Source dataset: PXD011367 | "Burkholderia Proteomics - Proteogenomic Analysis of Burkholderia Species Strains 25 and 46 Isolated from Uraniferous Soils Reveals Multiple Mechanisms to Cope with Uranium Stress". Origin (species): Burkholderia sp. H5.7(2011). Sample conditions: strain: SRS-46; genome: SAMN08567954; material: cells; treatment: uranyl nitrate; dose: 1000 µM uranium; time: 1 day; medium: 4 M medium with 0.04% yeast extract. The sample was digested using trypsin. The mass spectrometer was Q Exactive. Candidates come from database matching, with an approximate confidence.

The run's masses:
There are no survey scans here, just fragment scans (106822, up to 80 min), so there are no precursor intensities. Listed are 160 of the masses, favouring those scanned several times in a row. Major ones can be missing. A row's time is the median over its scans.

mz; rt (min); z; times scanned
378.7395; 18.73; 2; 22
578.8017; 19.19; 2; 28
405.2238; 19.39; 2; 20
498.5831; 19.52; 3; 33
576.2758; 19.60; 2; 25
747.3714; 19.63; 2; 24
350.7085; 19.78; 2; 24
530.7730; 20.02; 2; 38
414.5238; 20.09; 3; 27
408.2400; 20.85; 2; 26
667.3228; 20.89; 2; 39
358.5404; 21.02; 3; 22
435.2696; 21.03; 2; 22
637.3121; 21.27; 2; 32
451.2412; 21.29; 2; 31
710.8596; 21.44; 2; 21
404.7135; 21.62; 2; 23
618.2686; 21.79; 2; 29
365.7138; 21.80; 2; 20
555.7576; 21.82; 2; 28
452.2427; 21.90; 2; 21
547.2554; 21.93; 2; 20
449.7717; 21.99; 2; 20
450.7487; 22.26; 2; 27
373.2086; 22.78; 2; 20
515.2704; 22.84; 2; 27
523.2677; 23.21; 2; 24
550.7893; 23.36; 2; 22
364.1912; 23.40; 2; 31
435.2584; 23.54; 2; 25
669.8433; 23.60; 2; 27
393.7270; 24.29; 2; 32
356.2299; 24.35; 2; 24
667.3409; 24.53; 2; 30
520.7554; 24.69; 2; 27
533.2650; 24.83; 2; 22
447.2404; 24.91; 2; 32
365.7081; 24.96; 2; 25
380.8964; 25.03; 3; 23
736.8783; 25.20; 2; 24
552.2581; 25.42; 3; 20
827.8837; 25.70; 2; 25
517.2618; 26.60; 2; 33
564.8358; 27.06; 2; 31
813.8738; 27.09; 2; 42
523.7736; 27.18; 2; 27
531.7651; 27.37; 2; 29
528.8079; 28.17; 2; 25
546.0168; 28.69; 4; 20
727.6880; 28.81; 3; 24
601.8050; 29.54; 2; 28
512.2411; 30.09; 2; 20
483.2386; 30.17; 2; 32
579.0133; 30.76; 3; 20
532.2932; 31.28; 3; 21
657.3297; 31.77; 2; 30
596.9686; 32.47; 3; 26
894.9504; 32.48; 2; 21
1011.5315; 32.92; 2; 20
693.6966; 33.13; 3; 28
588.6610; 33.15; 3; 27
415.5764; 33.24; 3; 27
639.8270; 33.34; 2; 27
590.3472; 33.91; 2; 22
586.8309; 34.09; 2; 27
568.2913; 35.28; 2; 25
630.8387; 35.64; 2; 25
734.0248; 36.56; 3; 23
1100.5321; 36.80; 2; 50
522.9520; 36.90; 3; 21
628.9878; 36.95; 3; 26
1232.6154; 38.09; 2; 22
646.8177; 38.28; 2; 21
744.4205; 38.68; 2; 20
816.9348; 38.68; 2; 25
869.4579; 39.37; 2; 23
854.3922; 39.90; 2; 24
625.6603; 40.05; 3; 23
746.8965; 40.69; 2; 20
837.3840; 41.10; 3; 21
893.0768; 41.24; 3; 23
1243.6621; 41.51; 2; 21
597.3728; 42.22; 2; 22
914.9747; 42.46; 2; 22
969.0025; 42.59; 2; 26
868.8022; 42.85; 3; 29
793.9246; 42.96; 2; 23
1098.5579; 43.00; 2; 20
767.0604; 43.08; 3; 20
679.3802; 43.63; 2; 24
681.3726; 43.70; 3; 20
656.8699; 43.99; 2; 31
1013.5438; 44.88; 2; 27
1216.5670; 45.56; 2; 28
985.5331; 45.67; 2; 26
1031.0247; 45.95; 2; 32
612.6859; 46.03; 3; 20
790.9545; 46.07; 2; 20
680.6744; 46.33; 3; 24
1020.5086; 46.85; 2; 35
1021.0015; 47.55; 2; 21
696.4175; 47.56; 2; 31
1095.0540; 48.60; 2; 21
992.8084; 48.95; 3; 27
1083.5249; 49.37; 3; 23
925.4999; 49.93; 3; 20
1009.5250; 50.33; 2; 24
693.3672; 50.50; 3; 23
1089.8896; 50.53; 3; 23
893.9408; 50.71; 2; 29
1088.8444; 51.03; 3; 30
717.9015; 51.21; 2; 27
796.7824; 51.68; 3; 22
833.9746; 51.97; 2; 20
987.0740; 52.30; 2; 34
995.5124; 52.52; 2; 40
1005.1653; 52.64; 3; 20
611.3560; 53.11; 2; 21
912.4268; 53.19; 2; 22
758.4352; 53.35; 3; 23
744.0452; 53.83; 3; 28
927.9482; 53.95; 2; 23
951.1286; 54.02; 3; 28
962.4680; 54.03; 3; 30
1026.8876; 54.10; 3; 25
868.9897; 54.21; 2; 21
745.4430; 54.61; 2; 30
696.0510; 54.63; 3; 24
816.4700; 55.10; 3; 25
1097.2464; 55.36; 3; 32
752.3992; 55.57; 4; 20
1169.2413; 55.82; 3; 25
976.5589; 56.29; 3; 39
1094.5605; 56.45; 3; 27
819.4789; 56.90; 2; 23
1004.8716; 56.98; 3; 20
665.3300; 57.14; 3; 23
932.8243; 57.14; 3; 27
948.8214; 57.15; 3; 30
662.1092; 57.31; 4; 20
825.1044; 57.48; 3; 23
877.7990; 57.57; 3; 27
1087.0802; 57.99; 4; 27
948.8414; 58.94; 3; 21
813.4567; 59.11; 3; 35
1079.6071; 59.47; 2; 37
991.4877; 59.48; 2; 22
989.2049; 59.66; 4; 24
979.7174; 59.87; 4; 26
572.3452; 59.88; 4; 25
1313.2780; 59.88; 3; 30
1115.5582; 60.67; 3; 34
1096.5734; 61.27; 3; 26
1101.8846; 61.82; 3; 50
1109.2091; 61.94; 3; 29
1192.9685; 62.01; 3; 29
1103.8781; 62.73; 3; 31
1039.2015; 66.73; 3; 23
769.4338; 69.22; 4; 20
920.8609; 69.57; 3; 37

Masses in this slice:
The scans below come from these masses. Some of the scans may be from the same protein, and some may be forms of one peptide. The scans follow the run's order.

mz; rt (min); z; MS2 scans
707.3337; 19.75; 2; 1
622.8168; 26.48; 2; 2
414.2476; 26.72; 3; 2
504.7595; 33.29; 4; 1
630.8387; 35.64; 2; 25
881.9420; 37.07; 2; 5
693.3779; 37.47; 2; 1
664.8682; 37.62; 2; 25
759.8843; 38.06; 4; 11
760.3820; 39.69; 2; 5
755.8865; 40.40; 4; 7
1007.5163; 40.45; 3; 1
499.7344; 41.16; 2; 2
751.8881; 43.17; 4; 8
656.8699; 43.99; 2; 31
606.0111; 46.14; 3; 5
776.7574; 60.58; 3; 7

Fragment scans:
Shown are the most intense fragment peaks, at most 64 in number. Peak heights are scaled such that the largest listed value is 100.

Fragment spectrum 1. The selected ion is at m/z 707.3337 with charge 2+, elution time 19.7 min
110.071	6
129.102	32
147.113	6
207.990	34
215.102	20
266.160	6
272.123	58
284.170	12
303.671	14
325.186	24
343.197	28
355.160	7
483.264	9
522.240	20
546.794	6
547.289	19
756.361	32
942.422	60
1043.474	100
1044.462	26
Assigned peaks: 147.113 [y1 +K], 284.170 [y2 +H], 483.264 [y4 +AQ], 756.361 [y7 +SAD], 942.422 [y9 +GE], 1043.474 [y10 +T], 522.240 [y10^2+], 215.102 [b2 +VD], 272.123 [b3 +G], 129.102 [y1-18], 266.160 [y2-18], 110.071 [imm(H)]
Shortlist: {"VDGVTGESADAQHK": "99%"}

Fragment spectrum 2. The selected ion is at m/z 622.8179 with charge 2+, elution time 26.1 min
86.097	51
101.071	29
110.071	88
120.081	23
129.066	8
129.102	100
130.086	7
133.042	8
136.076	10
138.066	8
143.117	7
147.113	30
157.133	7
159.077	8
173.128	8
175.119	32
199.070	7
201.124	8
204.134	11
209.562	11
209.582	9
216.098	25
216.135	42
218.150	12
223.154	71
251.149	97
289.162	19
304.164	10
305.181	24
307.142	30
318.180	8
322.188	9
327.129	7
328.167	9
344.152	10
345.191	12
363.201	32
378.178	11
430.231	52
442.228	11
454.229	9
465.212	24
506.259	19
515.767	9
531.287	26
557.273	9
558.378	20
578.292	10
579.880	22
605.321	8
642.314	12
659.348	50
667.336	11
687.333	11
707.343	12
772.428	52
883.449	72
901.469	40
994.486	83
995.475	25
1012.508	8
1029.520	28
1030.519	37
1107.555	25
Assigned peaks: 147.113 [y1 +K], 307.142 [y2 +C[Carbamidomethyl]], 378.178 [y3 +A], 465.212 [y4 +S], 578.292 [y5 +I], 454.229 [y8^2+ +SVE[Methyl]], 994.486 [y9 +S], 1107.555 [y10 +L], 251.149 [b2 +HL], 667.336 [b6], 129.102 [y1-18], 130.086 [y1-17], 223.154 [a2], 86.097 [imm(L/I)], 110.071 [imm(H)], 133.042 [imm(C(cam))]
Shortlist: {"HLSSVE[Methyl]ISAC[Carbamidomethyl]K": "75%"}

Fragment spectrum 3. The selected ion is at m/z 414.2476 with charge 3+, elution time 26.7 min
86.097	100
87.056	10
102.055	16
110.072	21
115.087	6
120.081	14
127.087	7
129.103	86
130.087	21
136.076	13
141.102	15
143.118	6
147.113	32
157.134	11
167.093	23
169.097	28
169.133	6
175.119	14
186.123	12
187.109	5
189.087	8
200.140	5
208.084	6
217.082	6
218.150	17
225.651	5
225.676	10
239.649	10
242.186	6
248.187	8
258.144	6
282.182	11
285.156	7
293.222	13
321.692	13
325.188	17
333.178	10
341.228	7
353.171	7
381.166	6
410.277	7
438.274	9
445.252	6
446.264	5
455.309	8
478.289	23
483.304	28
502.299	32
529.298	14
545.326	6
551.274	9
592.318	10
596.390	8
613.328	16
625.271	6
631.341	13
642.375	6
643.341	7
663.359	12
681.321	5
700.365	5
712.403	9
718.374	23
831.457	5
Assigned peaks: 147.113 [y1 +K], 218.150 [y2 +A], 502.299 [y5 +GNL], 631.341 [y6 +E], 718.374 [y7 +S], 831.457 [y8 +L], 242.186 [b2 +LK], 410.277 [b4 +PA], 129.103 [y1-18], 130.087 [y1-17], 200.140 [y2-18], 613.328 [y6-18], 700.365 [y7-18], 282.182 [internal PAL], 285.156 [internal GNL], 86.097 [imm(L/I)], 87.056 [imm(N)], 102.055 [imm(E)]
Shortlist: {"LKPALSEGNLAK": "99%"}
Probable second peptide in the scan: GRVVAINPVGEK/3 at m/z 413.58, with 333.178 [y3], 483.304 [b5], 529.298 [y5], 596.390 [b6], 643.341 [y6]

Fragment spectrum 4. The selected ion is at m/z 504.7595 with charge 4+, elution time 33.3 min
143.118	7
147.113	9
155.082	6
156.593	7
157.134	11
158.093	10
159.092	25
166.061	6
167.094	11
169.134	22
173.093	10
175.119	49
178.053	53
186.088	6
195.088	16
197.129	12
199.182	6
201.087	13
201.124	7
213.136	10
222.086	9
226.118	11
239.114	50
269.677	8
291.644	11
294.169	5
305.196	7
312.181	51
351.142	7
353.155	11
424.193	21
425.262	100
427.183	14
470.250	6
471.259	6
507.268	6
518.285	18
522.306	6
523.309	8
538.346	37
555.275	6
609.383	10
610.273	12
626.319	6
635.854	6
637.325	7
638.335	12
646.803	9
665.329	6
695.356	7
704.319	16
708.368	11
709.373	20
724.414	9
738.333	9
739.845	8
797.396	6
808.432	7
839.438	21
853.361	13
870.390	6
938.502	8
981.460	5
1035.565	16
Assigned peaks: 175.119 [y1 +R], 312.181 [y2 +H], 156.593 [y2^2+], 425.262 [y3 +L], 213.136 [y3^2+], 538.346 [y4 +L], 269.677 [y4^2+], 609.383 [y5 +A], 305.196 [y5^2+], 724.414 [y6 +D], 839.438 [y7 +D], 938.502 [y8 +V], 1035.565 [y9 +P], 518.285 [y9^2+], 239.114 [b2 +TH], 353.155 [b3 +N], 424.193 [b4 +A], 610.273 [b5 +W], 738.333 [b6 +Q], 853.361 [b7 +D], 427.183 [b7^2+], 981.460 [b8 +K], 646.803 [b11^2+ +PVD], 704.319 [b12^2+ +D], 739.845 [b13^2+ +A], 158.093 [y1-17], 294.169 [y2-18], 695.356 [y12-17^2+], 169.134 [internal PV-28], 186.088 [internal NA], 197.129 [internal PV], 159.092 [imm(W)]
Shortlist: {"THNAWQDKPVDDALLHR": "99%"}

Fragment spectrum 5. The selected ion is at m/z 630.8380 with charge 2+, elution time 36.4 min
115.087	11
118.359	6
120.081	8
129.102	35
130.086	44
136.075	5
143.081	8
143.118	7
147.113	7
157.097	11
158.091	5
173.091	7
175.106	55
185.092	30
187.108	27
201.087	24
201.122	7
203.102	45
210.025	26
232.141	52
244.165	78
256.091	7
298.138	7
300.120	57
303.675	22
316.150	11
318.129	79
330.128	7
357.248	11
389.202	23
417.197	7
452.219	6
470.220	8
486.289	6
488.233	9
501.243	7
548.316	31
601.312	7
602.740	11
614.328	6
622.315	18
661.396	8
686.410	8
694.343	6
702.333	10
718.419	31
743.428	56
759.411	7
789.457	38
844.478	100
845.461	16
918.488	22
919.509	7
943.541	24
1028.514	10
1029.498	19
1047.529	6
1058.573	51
Assigned peaks: 147.113 [y1 +K], 244.165 [y2 +P], 357.248 [y3 +L], 486.289 [y4 +E], 686.410 [y6 +SI], 743.428 [y7 +G], 844.478 [y8 +T], 943.541 [y9 +V], 1058.573 [y10 +D], 203.102 [b2 +TT], 318.129 [b3 +D], 417.197 [b4 +V], 129.102 [y1-18], 130.086 [y1-17], 185.092 [b2-18], 300.120 [b3-18], 175.106 [a2], 389.202 [a4], 201.122 [internal VT], 298.138 [internal TDV-18], 316.150 [internal TDV]
Shortlist: {"TTDVTGSIELPK": "99%"}

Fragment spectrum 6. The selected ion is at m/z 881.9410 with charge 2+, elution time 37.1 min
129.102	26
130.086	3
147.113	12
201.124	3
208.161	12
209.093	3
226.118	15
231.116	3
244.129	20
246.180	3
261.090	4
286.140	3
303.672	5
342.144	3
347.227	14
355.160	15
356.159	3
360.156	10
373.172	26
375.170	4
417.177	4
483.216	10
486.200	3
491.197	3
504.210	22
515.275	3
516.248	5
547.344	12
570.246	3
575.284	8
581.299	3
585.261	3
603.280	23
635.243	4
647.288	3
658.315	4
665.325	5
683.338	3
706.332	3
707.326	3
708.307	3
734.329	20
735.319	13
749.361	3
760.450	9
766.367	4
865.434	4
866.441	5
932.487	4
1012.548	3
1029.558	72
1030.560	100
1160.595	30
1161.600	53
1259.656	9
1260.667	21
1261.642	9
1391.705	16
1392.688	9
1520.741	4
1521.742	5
Assigned peaks: 147.113 [y1 +K], 246.180 [y2 +V], 347.227 [y3 +T], 547.344 [y5 +SI], 760.450 [y7 +NV], 1029.558 [y10 +PGD], 515.275 [y10^2+], 1160.595 [y11 +M], 1259.656 [y12 +V], 244.129 [b2 +DK], 373.172 [b3 +E], 504.210 [b4 +M], 603.280 [b5 +V], 734.329 [b6 +M], 129.102 [y1-18], 130.086 [y1-17], 226.118 [b2-18], 355.160 [b3-18], 486.200 [b4-18], 585.261 [b5-18], 575.284 [a5], 201.124 [internal SI], 231.116 [internal MV], 261.090 [internal EM], 360.156 [internal EMV], 483.216 [internal PGDNV], 491.197 [internal EMVM]
Shortlist: {"DKEMVMPGDNVSITVK": "99%"}

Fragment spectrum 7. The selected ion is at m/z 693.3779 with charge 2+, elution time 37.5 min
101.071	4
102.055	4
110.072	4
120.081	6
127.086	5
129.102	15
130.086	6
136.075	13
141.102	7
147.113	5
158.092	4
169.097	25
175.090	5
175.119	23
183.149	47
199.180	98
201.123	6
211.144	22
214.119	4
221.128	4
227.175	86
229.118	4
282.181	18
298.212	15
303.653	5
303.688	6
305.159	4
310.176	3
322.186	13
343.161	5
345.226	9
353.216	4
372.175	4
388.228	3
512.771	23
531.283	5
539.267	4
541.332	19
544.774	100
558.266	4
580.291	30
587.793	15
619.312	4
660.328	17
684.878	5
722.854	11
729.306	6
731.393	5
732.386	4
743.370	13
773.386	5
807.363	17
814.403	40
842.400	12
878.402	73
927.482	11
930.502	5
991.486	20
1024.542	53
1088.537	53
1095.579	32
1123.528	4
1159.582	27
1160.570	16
Assigned peaks: 175.119 [y1 +R], 345.226 [y3 +GL], 531.283 [y4 +E[Carbamidomethyl]], 660.328 [y5 +E], 807.363 [y6 +M[Oxidation]], 878.402 [y7 +A], 991.486 [y8 +I], 1088.537 [y9 +P], 544.774 [y9^2+], 1159.582 [y10 +A], 580.291 [y10^2+], 227.175 [b2 +LI], 298.212 [b3 +A], 158.092 [y1-17], 743.370 [y6-64], 814.403 [y7-64], 927.482 [y8-64], 1024.542 [y9-64], 512.771 [y9-64^2+], 1095.579 [y10-64], 199.180 [a2], 141.102 [internal AP-28], 169.097 [internal AP], 183.149 [internal PI-28], 211.144 [internal PI], 282.181 [internal IAP], 353.216 [internal APIA], 102.055 [imm(E)]
Shortlist: {"LIAPIAM[Oxidation]EE[Carbamidomethyl]GLR": "70%"}

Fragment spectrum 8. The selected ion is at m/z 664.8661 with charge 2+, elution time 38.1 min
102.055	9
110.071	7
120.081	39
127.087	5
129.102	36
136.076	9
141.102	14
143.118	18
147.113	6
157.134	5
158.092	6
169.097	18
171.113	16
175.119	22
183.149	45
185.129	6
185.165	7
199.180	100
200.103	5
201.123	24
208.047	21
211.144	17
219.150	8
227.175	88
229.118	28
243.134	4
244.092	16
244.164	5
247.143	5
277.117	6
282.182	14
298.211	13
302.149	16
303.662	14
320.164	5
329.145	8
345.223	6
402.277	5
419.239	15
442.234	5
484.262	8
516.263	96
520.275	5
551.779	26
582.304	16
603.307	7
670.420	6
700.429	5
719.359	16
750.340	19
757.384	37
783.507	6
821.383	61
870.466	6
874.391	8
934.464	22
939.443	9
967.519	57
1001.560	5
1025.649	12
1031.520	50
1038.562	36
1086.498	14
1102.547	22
Assigned peaks: 175.119 [y1 +R], 345.223 [y3 +GL], 603.307 [y5 +EE], 750.340 [y6 +M[Oxidation]], 821.383 [y7 +A], 934.464 [y8 +I], 1031.520 [y9 +P], 516.263 [y9^2+], 1102.547 [y10 +A], 551.779 [y10^2+], 227.175 [b2 +LI], 298.211 [b3 +A], 158.092 [y1-17], 757.384 [y7-64], 870.466 [y8-64], 967.519 [y9-64], 484.262 [y9-64^2+], 1038.562 [y10-64], 199.180 [a2], 141.102 [internal AP-28], 143.118 [internal GL-28], 157.134 [internal IA-28], 169.097 [internal AP], 171.113 [internal GL], 183.149 [internal PI-28], 185.129 [internal IA], 211.144 [internal PI], 282.182 [internal IAP], 102.055 [imm(E)]
Shortlist: {"LIAPIAM[Oxidation]EEGLR": "99%"}

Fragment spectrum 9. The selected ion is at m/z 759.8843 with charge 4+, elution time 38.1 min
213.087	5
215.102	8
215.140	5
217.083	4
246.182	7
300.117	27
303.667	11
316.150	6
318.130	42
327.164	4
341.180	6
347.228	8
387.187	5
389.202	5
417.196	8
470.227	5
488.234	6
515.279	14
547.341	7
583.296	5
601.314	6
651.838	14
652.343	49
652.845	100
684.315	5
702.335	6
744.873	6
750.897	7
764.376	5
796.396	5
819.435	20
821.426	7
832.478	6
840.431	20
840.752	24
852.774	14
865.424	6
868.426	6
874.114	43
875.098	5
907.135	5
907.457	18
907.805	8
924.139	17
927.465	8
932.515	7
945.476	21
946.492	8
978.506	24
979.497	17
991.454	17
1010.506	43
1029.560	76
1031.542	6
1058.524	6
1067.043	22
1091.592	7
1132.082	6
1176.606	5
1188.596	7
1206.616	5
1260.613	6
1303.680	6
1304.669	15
Against scan 6, this peptide measures about 1273.64 Da heavier. The peaks in common include scan 6's y2, y3, y5, y10 and y10^2+.
Assigned peaks: 246.182 [y2 +VK], 347.228 [y3 +T], 547.341 [y5 +SI], 932.515 [y9], 1029.560 [y10 +P], 515.279 [y10^2+], 1176.606 [y11 +M[Oxidation]], 840.431 [y15^2+], 1010.506 [y18^2+ +PKD], 1067.043 [y19^2+ +L], 821.426 [y22^3+ +SIE], 874.114 [y24^3+ +TG], 907.135 [y25^3+ +V], 945.476 [y26^3+ +D], 318.130 [b3 +TTD], 417.196 [b4 +V], 702.335 [b19^3+], 978.506 [y18-64^2+], 1058.524 [y19-17^2+], 300.117 [b3-18], 389.202 [a4], 215.102 [internal DV], 215.140 [internal IT], 217.083 [internal TD], 316.150 [internal TDV], 341.180 [internal PKD], 387.187 [internal GSIE]
Shortlist: {"TTDVTGSIELPKDKEM[Oxidation]VM[Oxidation]PGDNVSITVK": "90%"}

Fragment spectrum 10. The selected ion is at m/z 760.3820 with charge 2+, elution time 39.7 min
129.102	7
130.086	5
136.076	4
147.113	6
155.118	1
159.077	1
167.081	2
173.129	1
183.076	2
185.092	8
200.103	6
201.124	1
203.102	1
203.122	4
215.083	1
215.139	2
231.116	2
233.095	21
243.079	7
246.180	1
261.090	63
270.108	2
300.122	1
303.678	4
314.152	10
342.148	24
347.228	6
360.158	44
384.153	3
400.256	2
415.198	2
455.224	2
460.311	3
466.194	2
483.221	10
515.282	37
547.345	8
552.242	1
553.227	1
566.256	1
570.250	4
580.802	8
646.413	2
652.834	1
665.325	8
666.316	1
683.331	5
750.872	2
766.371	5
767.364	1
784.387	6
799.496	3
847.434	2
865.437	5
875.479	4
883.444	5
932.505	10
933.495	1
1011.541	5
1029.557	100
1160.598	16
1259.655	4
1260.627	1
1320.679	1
Relative to scan 6, the neutral mass is about 243.12 Da lighter. Shared peaks include that scan's y1, y2, y3, y5, y10, y10^2+, y11 and y12. Shifted by that mass: that scan's b4 to 261.090 (b2 here), b5 to 360.158 (b3 here).
Assigned peaks: 147.113 [y1 +K], 246.180 [y2 +V], 347.228 [y3 +T], 460.311 [y4 +I], 547.345 [y5 +S], 646.413 [y6 +V], 875.479 [y8 +DN], 932.505 [y9 +G], 1029.557 [y10 +P], 515.282 [y10^2+], 1160.598 [y11 +M], 580.802 [y11^2+], 1259.655 [y12 +V], 261.090 [b2 +EM], 360.158 [b3 +V], 129.102 [y1-18], 130.086 [y1-17], 1011.541 [y10-18], 243.079 [b2-18], 342.148 [b3-18], 233.095 [a2], 173.129 [internal SI-28], 201.124 [internal SI], 203.122 [internal MV-28], 215.139 [internal IT], 231.116 [internal MV], 270.108 [internal PGD], 384.153 [internal PGDN], 483.221 [internal PGDNV], 570.250 [internal PGDNVS]
Shortlist: {"EMVMPGDNVSITVK": "99%"}

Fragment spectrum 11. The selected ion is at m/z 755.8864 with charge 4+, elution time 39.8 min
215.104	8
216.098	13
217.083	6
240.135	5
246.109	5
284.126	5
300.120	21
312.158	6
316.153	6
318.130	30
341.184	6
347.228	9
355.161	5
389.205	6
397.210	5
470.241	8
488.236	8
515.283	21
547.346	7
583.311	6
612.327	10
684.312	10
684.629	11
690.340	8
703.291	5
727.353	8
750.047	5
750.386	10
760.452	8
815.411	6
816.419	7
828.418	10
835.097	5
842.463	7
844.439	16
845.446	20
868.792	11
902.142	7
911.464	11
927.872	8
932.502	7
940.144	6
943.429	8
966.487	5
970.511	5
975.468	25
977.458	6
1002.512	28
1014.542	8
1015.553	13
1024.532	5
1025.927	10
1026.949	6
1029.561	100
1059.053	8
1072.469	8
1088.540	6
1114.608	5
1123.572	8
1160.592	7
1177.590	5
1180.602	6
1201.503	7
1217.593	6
Relative to scan 9, this peptide measures about 15.99 Da lighter. The peaks in common include scan 9's b3, y3, y5, y9, y10 and y10^2+. Moved by the same mass, divided by the ion's charge: scan 9's y11 to 1160.592, y18^2+ to 1002.512, y19^2+ to 1059.053, y24^3+ to 868.792, y26^3+ to 940.144.
Assigned peaks: 347.228 [y3 +TVK], 547.346 [y5 +SI], 760.452 [y7 +NV], 932.502 [y9 +GD], 1029.561 [y10 +P], 515.283 [y10^2+], 1160.592 [y11 +M], 1002.512 [y18^2+], 1059.053 [y19^2+ +L], 1123.572 [y20^2+ +E], 835.097 [y23^3+ +GSI], 868.792 [y24^3+ +T], 940.144 [y26^3+ +DV], 318.130 [b3 +TTD], 970.511 [y18-64^2+], 300.120 [b3-18], 215.104 [internal DV], 217.083 [internal TD], 246.109 [internal TGS], 316.153 [internal TDV], 341.184 [internal PKD]
Shortlist: {"TTDVTGSIELPKDKEM[Oxidation]VMPGDNVSITVK": "80%", "TTDVTGSIELPKDKEMVM[Oxidation]PGDNVSITVK": "10%"}

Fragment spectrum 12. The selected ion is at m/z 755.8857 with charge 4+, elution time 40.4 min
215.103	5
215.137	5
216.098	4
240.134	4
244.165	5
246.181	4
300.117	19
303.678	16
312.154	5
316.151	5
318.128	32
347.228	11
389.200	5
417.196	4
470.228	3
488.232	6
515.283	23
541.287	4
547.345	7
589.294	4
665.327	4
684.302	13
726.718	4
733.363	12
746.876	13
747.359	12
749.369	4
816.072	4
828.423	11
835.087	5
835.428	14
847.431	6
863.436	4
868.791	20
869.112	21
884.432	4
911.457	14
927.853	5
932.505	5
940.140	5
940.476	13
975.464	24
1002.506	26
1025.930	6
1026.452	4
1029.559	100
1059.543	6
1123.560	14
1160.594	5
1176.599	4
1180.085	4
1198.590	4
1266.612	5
Relative to scan 9, this peptide measures about 15.99 Da lighter. Recurring here: scan 9's b3, b4, y2, y3, y5, y9, y10 and y10^2+. Moved by the same mass, divided by the ion's charge: that scan's y11 to 1160.594, y18^2+ to 1002.506, y24^3+ to 868.791, y26^3+ to 940.140.
Assigned peaks: 246.181 [y2 +VK], 347.228 [y3 +T], 547.345 [y5 +SI], 932.505 [y9], 1029.559 [y10 +P], 515.283 [y10^2+], 1160.594 [y11 +M], 1002.506 [y18^2+], 1123.560 [y20^2+ +EL], 835.087 [y23^3+ +GSI], 868.791 [y24^3+ +T], 940.140 [y26^3+ +DV], 318.128 [b3 +TTD], 417.196 [b4 +V], 300.117 [b3-18], 389.200 [a4], 215.103 [internal DV], 215.137 [internal IT], 316.151 [internal TDV], 835.428 [y23^3+ isotope], 940.476 [y26^3+ isotope]
Shortlist: {"TTDVTGSIELPKDKEM[Oxidation]VMPGDNVSITVK": "75%", "TTDVTGSIELPKDKEMVM[Oxidation]PGDNVSITVK": "15%"}

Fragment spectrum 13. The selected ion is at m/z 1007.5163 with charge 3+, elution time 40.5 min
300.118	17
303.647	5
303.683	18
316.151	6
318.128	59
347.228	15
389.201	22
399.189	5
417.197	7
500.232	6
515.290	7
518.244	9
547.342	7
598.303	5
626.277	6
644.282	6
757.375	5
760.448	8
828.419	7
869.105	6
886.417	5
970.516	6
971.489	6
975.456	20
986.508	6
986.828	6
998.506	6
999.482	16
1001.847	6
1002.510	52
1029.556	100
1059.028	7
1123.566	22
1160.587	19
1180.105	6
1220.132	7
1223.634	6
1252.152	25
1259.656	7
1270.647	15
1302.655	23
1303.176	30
Compared with scan 9, this peptide measures about 15.98 Da lighter. Recurring here: that scan's b3, b4, y3, y5, y10 and y10^2+. Moved by the same mass, divided by the ion's charge: that scan's y18^2+ to 1002.510.
Assigned peaks: 347.228 [y3 +TVK], 547.342 [y5 +SI], 760.448 [y7 +NV], 1029.556 [y10 +PGD], 515.290 [y10^2+], 1160.587 [y11 +M], 1259.656 [y12 +V], 1002.510 [y18^2+], 1123.566 [y20^2+ +EL], 1180.105 [y21^2+ +I], 1223.634 [y22^2+ +S], 1252.152 [y23^2+ +G], 1302.655 [y24^2+ +T], 318.128 [b3 +TTD], 417.197 [b4 +V], 518.244 [b5 +T], 1220.132 [y23-64^2+], 300.118 [b3-18], 399.189 [b4-18], 500.232 [b5-18], 644.282 [b7-18], 757.375 [b8-18], 886.417 [b9-18], 999.482 [b10-18], 389.201 [a4], 1001.847 [precursor-17^3+], 316.151 [internal TDV]
Shortlist: {"TTDVTGSIELPKDKEM[Oxidation]VMPGDNVSITVK": "90%"}

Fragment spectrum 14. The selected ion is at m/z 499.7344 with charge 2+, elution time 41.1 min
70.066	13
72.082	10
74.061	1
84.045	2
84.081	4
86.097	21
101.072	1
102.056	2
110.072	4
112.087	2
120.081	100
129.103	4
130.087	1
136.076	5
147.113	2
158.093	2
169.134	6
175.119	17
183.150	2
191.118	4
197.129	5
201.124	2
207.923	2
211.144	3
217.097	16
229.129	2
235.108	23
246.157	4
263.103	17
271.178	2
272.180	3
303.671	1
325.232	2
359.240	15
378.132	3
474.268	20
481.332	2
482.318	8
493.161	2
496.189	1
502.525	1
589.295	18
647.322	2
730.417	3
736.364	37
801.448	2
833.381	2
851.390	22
Assigned peaks: 175.119 [y1 +R], 246.157 [y2 +A], 359.240 [y3 +I], 474.268 [y4 +D], 589.295 [y5 +D], 736.364 [y6 +F], 851.390 [y7 +D], 263.103 [b2 +FD], 158.093 [y1-17], 229.129 [y2-17], 833.381 [y7-18], 235.108 [a2], 378.132 [internal DFD], 493.161 [internal DFDD], 86.097 [imm(L/I)], 112.087 [imm(R-17)], 120.081 [imm(F)]
Shortlist: {"FDFDDIAR": "99%"}

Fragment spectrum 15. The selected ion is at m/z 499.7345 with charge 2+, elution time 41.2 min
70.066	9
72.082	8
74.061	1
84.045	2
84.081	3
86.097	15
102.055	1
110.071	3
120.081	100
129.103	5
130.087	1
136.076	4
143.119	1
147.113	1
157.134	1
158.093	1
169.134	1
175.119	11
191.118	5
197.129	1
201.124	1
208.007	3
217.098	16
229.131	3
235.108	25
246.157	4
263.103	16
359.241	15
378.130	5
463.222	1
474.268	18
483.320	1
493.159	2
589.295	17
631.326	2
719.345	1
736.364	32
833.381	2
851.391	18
Same precursor as scan 14 and at about the same time. The peaks in common include scan 14's b2, y1, y2, y3, y4, y5, y6 and y7.
Assigned peaks: 175.119 [y1 +R], 246.157 [y2 +A], 359.241 [y3 +I], 474.268 [y4 +D], 589.295 [y5 +D], 736.364 [y6 +F], 851.391 [y7 +D], 263.103 [b2 +FD], 158.093 [y1-17], 229.131 [y2-17], 833.381 [y7-18], 235.108 [a2], 378.130 [internal DFD], 493.159 [internal DFDD], 86.097 [imm(L/I)], 120.081 [imm(F)]
Shortlist: {"FDFDDIAR": "99%"}

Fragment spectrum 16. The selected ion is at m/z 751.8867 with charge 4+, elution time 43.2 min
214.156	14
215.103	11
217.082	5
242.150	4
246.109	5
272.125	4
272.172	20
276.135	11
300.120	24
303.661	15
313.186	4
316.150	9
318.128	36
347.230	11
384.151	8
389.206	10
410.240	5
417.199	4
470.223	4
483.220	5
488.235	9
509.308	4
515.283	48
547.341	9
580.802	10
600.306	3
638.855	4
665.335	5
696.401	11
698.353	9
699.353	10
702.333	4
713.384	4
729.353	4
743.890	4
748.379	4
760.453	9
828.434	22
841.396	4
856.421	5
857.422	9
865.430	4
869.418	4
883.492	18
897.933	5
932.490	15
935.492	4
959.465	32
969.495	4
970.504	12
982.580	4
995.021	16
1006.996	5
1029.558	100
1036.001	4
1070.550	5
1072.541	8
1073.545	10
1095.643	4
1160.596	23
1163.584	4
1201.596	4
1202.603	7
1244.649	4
Relative to scan 13, the neutral mass is about 16.01 Da lighter. The peaks in common include scan 13's b3, b4, y3, y5, y7, y10, y10^2+ and y11.
Assigned peaks: 347.230 [y3 +TVK], 547.341 [y5 +SI], 760.453 [y7 +NV], 932.490 [y9 +GD], 1029.558 [y10 +P], 515.283 [y10^2+], 1160.596 [y11 +M], 580.802 [y11^2+], 318.128 [b3 +TTD], 417.199 [b4 +V], 1163.584 [y21-17^2+], 300.120 [b3-18], 389.206 [a4], 215.103 [internal DV], 217.082 [internal TD], 246.109 [internal TGS], 316.150 [internal TDV], 384.151 [internal PGDN], 483.220 [internal PGDNV]
Shortlist: {"TTDVTGSIELPKDKEMVMPGDNVSITVK": "90%"}

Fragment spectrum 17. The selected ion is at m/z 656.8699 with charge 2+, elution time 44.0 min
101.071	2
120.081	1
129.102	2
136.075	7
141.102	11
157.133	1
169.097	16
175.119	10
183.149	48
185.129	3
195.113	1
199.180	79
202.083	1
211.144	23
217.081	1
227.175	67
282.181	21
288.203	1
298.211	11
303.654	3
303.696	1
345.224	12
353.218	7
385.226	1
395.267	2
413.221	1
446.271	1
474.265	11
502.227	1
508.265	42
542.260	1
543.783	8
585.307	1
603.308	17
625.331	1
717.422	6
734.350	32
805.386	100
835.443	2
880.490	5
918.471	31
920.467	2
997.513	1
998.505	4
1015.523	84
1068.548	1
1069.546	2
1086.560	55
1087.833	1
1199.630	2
Against scan 8, this peptide measures about 15.99 Da lighter. Shared peaks include scan 8's b2, b3, y1, y3 and y5. Moved by the same mass, divided by the ion's charge: scan 8's y6 to 734.350, y7 to 805.386, y8 to 918.471, y9 to 1015.523, y9^2+ to 508.265.
Assigned peaks: 175.119 [y1 +R], 288.203 [y2 +L], 345.224 [y3 +G], 474.265 [y4 +E], 603.308 [y5 +E], 734.350 [y6 +M], 805.386 [y7 +A], 918.471 [y8 +I], 1015.523 [y9 +P], 508.265 [y9^2+], 1086.560 [y10 +A], 543.783 [y10^2+], 227.175 [b2 +LI], 298.211 [b3 +A], 395.267 [b4 +P], 997.513 [y9-18], 998.505 [y9-17], 1068.548 [y10-18], 199.180 [a2], 141.102 [internal AP-28], 157.133 [internal IA-28], 169.097 [internal AP], 183.149 [internal PI-28], 185.129 [internal IA], 211.144 [internal PI], 282.181 [internal IAP], 353.218 [internal APIA], 413.221 [internal PIAM], 542.260 [internal PIAME]
Shortlist: {"LIAPIAMEEGLR": "99%"}

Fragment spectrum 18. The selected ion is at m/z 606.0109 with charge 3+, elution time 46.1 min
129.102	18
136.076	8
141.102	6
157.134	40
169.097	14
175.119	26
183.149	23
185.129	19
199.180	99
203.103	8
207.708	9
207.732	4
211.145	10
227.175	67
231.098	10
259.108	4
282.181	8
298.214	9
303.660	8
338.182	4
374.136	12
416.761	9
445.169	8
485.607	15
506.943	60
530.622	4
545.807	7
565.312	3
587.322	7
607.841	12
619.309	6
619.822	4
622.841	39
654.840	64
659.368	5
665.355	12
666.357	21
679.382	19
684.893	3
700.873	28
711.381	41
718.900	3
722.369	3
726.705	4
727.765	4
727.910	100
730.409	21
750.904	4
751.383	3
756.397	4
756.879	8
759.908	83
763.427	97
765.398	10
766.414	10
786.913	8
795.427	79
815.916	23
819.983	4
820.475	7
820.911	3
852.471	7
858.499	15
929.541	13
Against scan 8, this peptide measures about 487.29 Da heavier. Recurring here: scan 8's b2, b3 and y1. Moved by the same mass, divided by the ion's charge: that scan's y9^2+ to 759.908 (y13^2+ here), y10^2+ to 795.427 (y14^2+ here).
Assigned peaks: 175.119 [y1 +R], 416.761 [y7^2+], 545.807 [y9^2+ +EE], 654.840 [y11^2+ +AM[Oxidation]], 711.381 [y12^2+ +I], 759.908 [y13^2+ +P], 506.943 [y13^3+], 795.427 [y14^2+ +A], 530.622 [y14^3+], 227.175 [b2 +LI], 298.214 [b3 +A], 622.841 [y11-64^2+], 679.382 [y12-64^2+], 727.910 [y13-64^2+], 750.904 [y13-18^2+], 763.427 [y14-64^2+], 786.913 [y14-17^2+], 756.397 [b14-17^2+], 199.180 [a2], 282.181 [internal IAP]
Shortlist: {"LIAPIAM[Oxidation]EEGLRFAIR": "90%"}
Probable second peptide in the scan: ALTEADGDLAKAEELLR/3 at m/z 605.66, with 185.129 [b2], 659.368 [y5], 730.409 [y6], 858.499 [y7], 929.541 [y8]

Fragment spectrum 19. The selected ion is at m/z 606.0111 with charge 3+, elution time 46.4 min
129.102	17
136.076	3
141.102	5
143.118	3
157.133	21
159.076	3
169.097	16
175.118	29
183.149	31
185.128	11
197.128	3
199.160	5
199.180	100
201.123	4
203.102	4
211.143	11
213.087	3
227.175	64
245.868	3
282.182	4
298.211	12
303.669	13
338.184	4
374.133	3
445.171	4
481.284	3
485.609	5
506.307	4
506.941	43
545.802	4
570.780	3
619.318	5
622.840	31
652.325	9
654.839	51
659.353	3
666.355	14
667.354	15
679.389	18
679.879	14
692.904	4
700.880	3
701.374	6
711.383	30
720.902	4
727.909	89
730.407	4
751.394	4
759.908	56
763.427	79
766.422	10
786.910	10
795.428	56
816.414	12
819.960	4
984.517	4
The same precursor as scan 18 and at about the same time. Recurring here: scan 18's b3, y1, y9^2+, y11^2+, y12^2+, y13^2+, y13^3+ and y14^2+.
Assigned peaks: 175.118 [y1 +R], 506.307 [y4 +FAI], 481.284 [y8^2+], 545.802 [y9^2+ +E], 619.318 [y10^2+ +M[Oxidation]], 654.839 [y11^2+ +A], 711.383 [y12^2+ +I], 759.908 [y13^2+ +P], 506.941 [y13^3+], 795.428 [y14^2+ +A], 227.175 [b2 +LI], 298.211 [b3 +A], 984.517 [b9], 622.840 [y11-64^2+], 727.909 [y13-64^2+], 751.394 [y13-17^2+], 763.427 [y14-64^2+], 786.910 [y14-17^2+], 199.180 [a2], 141.102 [internal AP-28], 157.133 [internal IA-28], 169.097 [internal AP], 183.149 [internal PI-28], 185.128 [internal IA], 211.143 [internal PI], 282.182 [internal IAP]
Shortlist: {"LIAPIAM[Oxidation]EEGLRFAIR": "99%"}

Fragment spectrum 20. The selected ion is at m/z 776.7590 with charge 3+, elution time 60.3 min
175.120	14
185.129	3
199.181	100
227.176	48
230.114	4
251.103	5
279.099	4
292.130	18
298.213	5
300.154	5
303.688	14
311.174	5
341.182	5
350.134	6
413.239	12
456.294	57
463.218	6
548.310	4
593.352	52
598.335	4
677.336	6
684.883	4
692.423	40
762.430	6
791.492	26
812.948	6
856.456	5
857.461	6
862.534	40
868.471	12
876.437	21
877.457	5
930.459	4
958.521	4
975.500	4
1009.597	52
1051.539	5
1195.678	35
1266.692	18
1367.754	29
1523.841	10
Assigned peaks: -
Shortlist: none found

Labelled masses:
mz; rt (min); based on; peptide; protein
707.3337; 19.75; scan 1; VDGVTGESADAQHK; hcp-6
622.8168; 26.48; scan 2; HLSSVE[Methyl]ISAC[Carbamidomethyl]K (uncertain); hcp-6, if the peptide is right
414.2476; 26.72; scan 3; LKPALSEGNLAK; Putative NADH dehydrogenase/NAD(P)H nitroreductase WM16_06475 (A0A108CSC6)
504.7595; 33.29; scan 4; THNAWQDKPVDDALLHR; Putative NADH dehydrogenase/NAD(P)H nitroreductase WM16_06475 (A0A108CSC6)
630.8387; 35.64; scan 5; TTDVTGSIELPK; tuf
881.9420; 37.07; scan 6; DKEMVMPGDNVSITVK; tuf
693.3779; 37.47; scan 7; LIAPIAM[Oxidation]EE[Carbamidomethyl]GLR (uncertain); tuf, if the peptide is right
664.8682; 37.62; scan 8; LIAPIAM[Oxidation]EEGLR; tuf
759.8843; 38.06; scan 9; TTDVTGSIELPKDKEM[Oxidation]VM[Oxidation]PGDNVSITVK; tuf
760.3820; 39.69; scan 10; EMVMPGDNVSITVK; tuf
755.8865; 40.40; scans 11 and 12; TTDVTGSIELPKDKEM[Oxidation]VMPGDNVSITVK (site uncertain); tuf
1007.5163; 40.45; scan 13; TTDVTGSIELPKDKEM[Oxidation]VMPGDNVSITVK; tuf
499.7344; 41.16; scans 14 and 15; FDFDDIAR; Putative NADH dehydrogenase/NAD(P)H nitroreductase WM16_06475 (A0A108CSC6)
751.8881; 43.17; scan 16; TTDVTGSIELPKDKEMVMPGDNVSITVK; tuf
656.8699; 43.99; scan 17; LIAPIAMEEGLR; tuf
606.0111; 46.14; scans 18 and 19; LIAPIAM[Oxidation]EEGLRFAIR; tuf
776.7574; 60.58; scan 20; unlabelled; -

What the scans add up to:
- Scans 3, 4, 14 and 15: 3 peptides of Putative NADH dehydrogenase/NAD(P)H nitroreductase WM16_06475 (WM16_06475, A0A108CSC6, Burkholderia ubonensis). These scans cover residues 17-33, 64-75 and 185-192 of its 194 residues.
- Scans 5, 6, 8, 9, 10, 11, 12, 13, 16, 17, 18 and 19: 6 peptides of Elongation factor Tu (tuf, P33167, Burkholderia cepacia). These scans cover residues 337-380 of its 396 residues. Scan 7 may belong here too.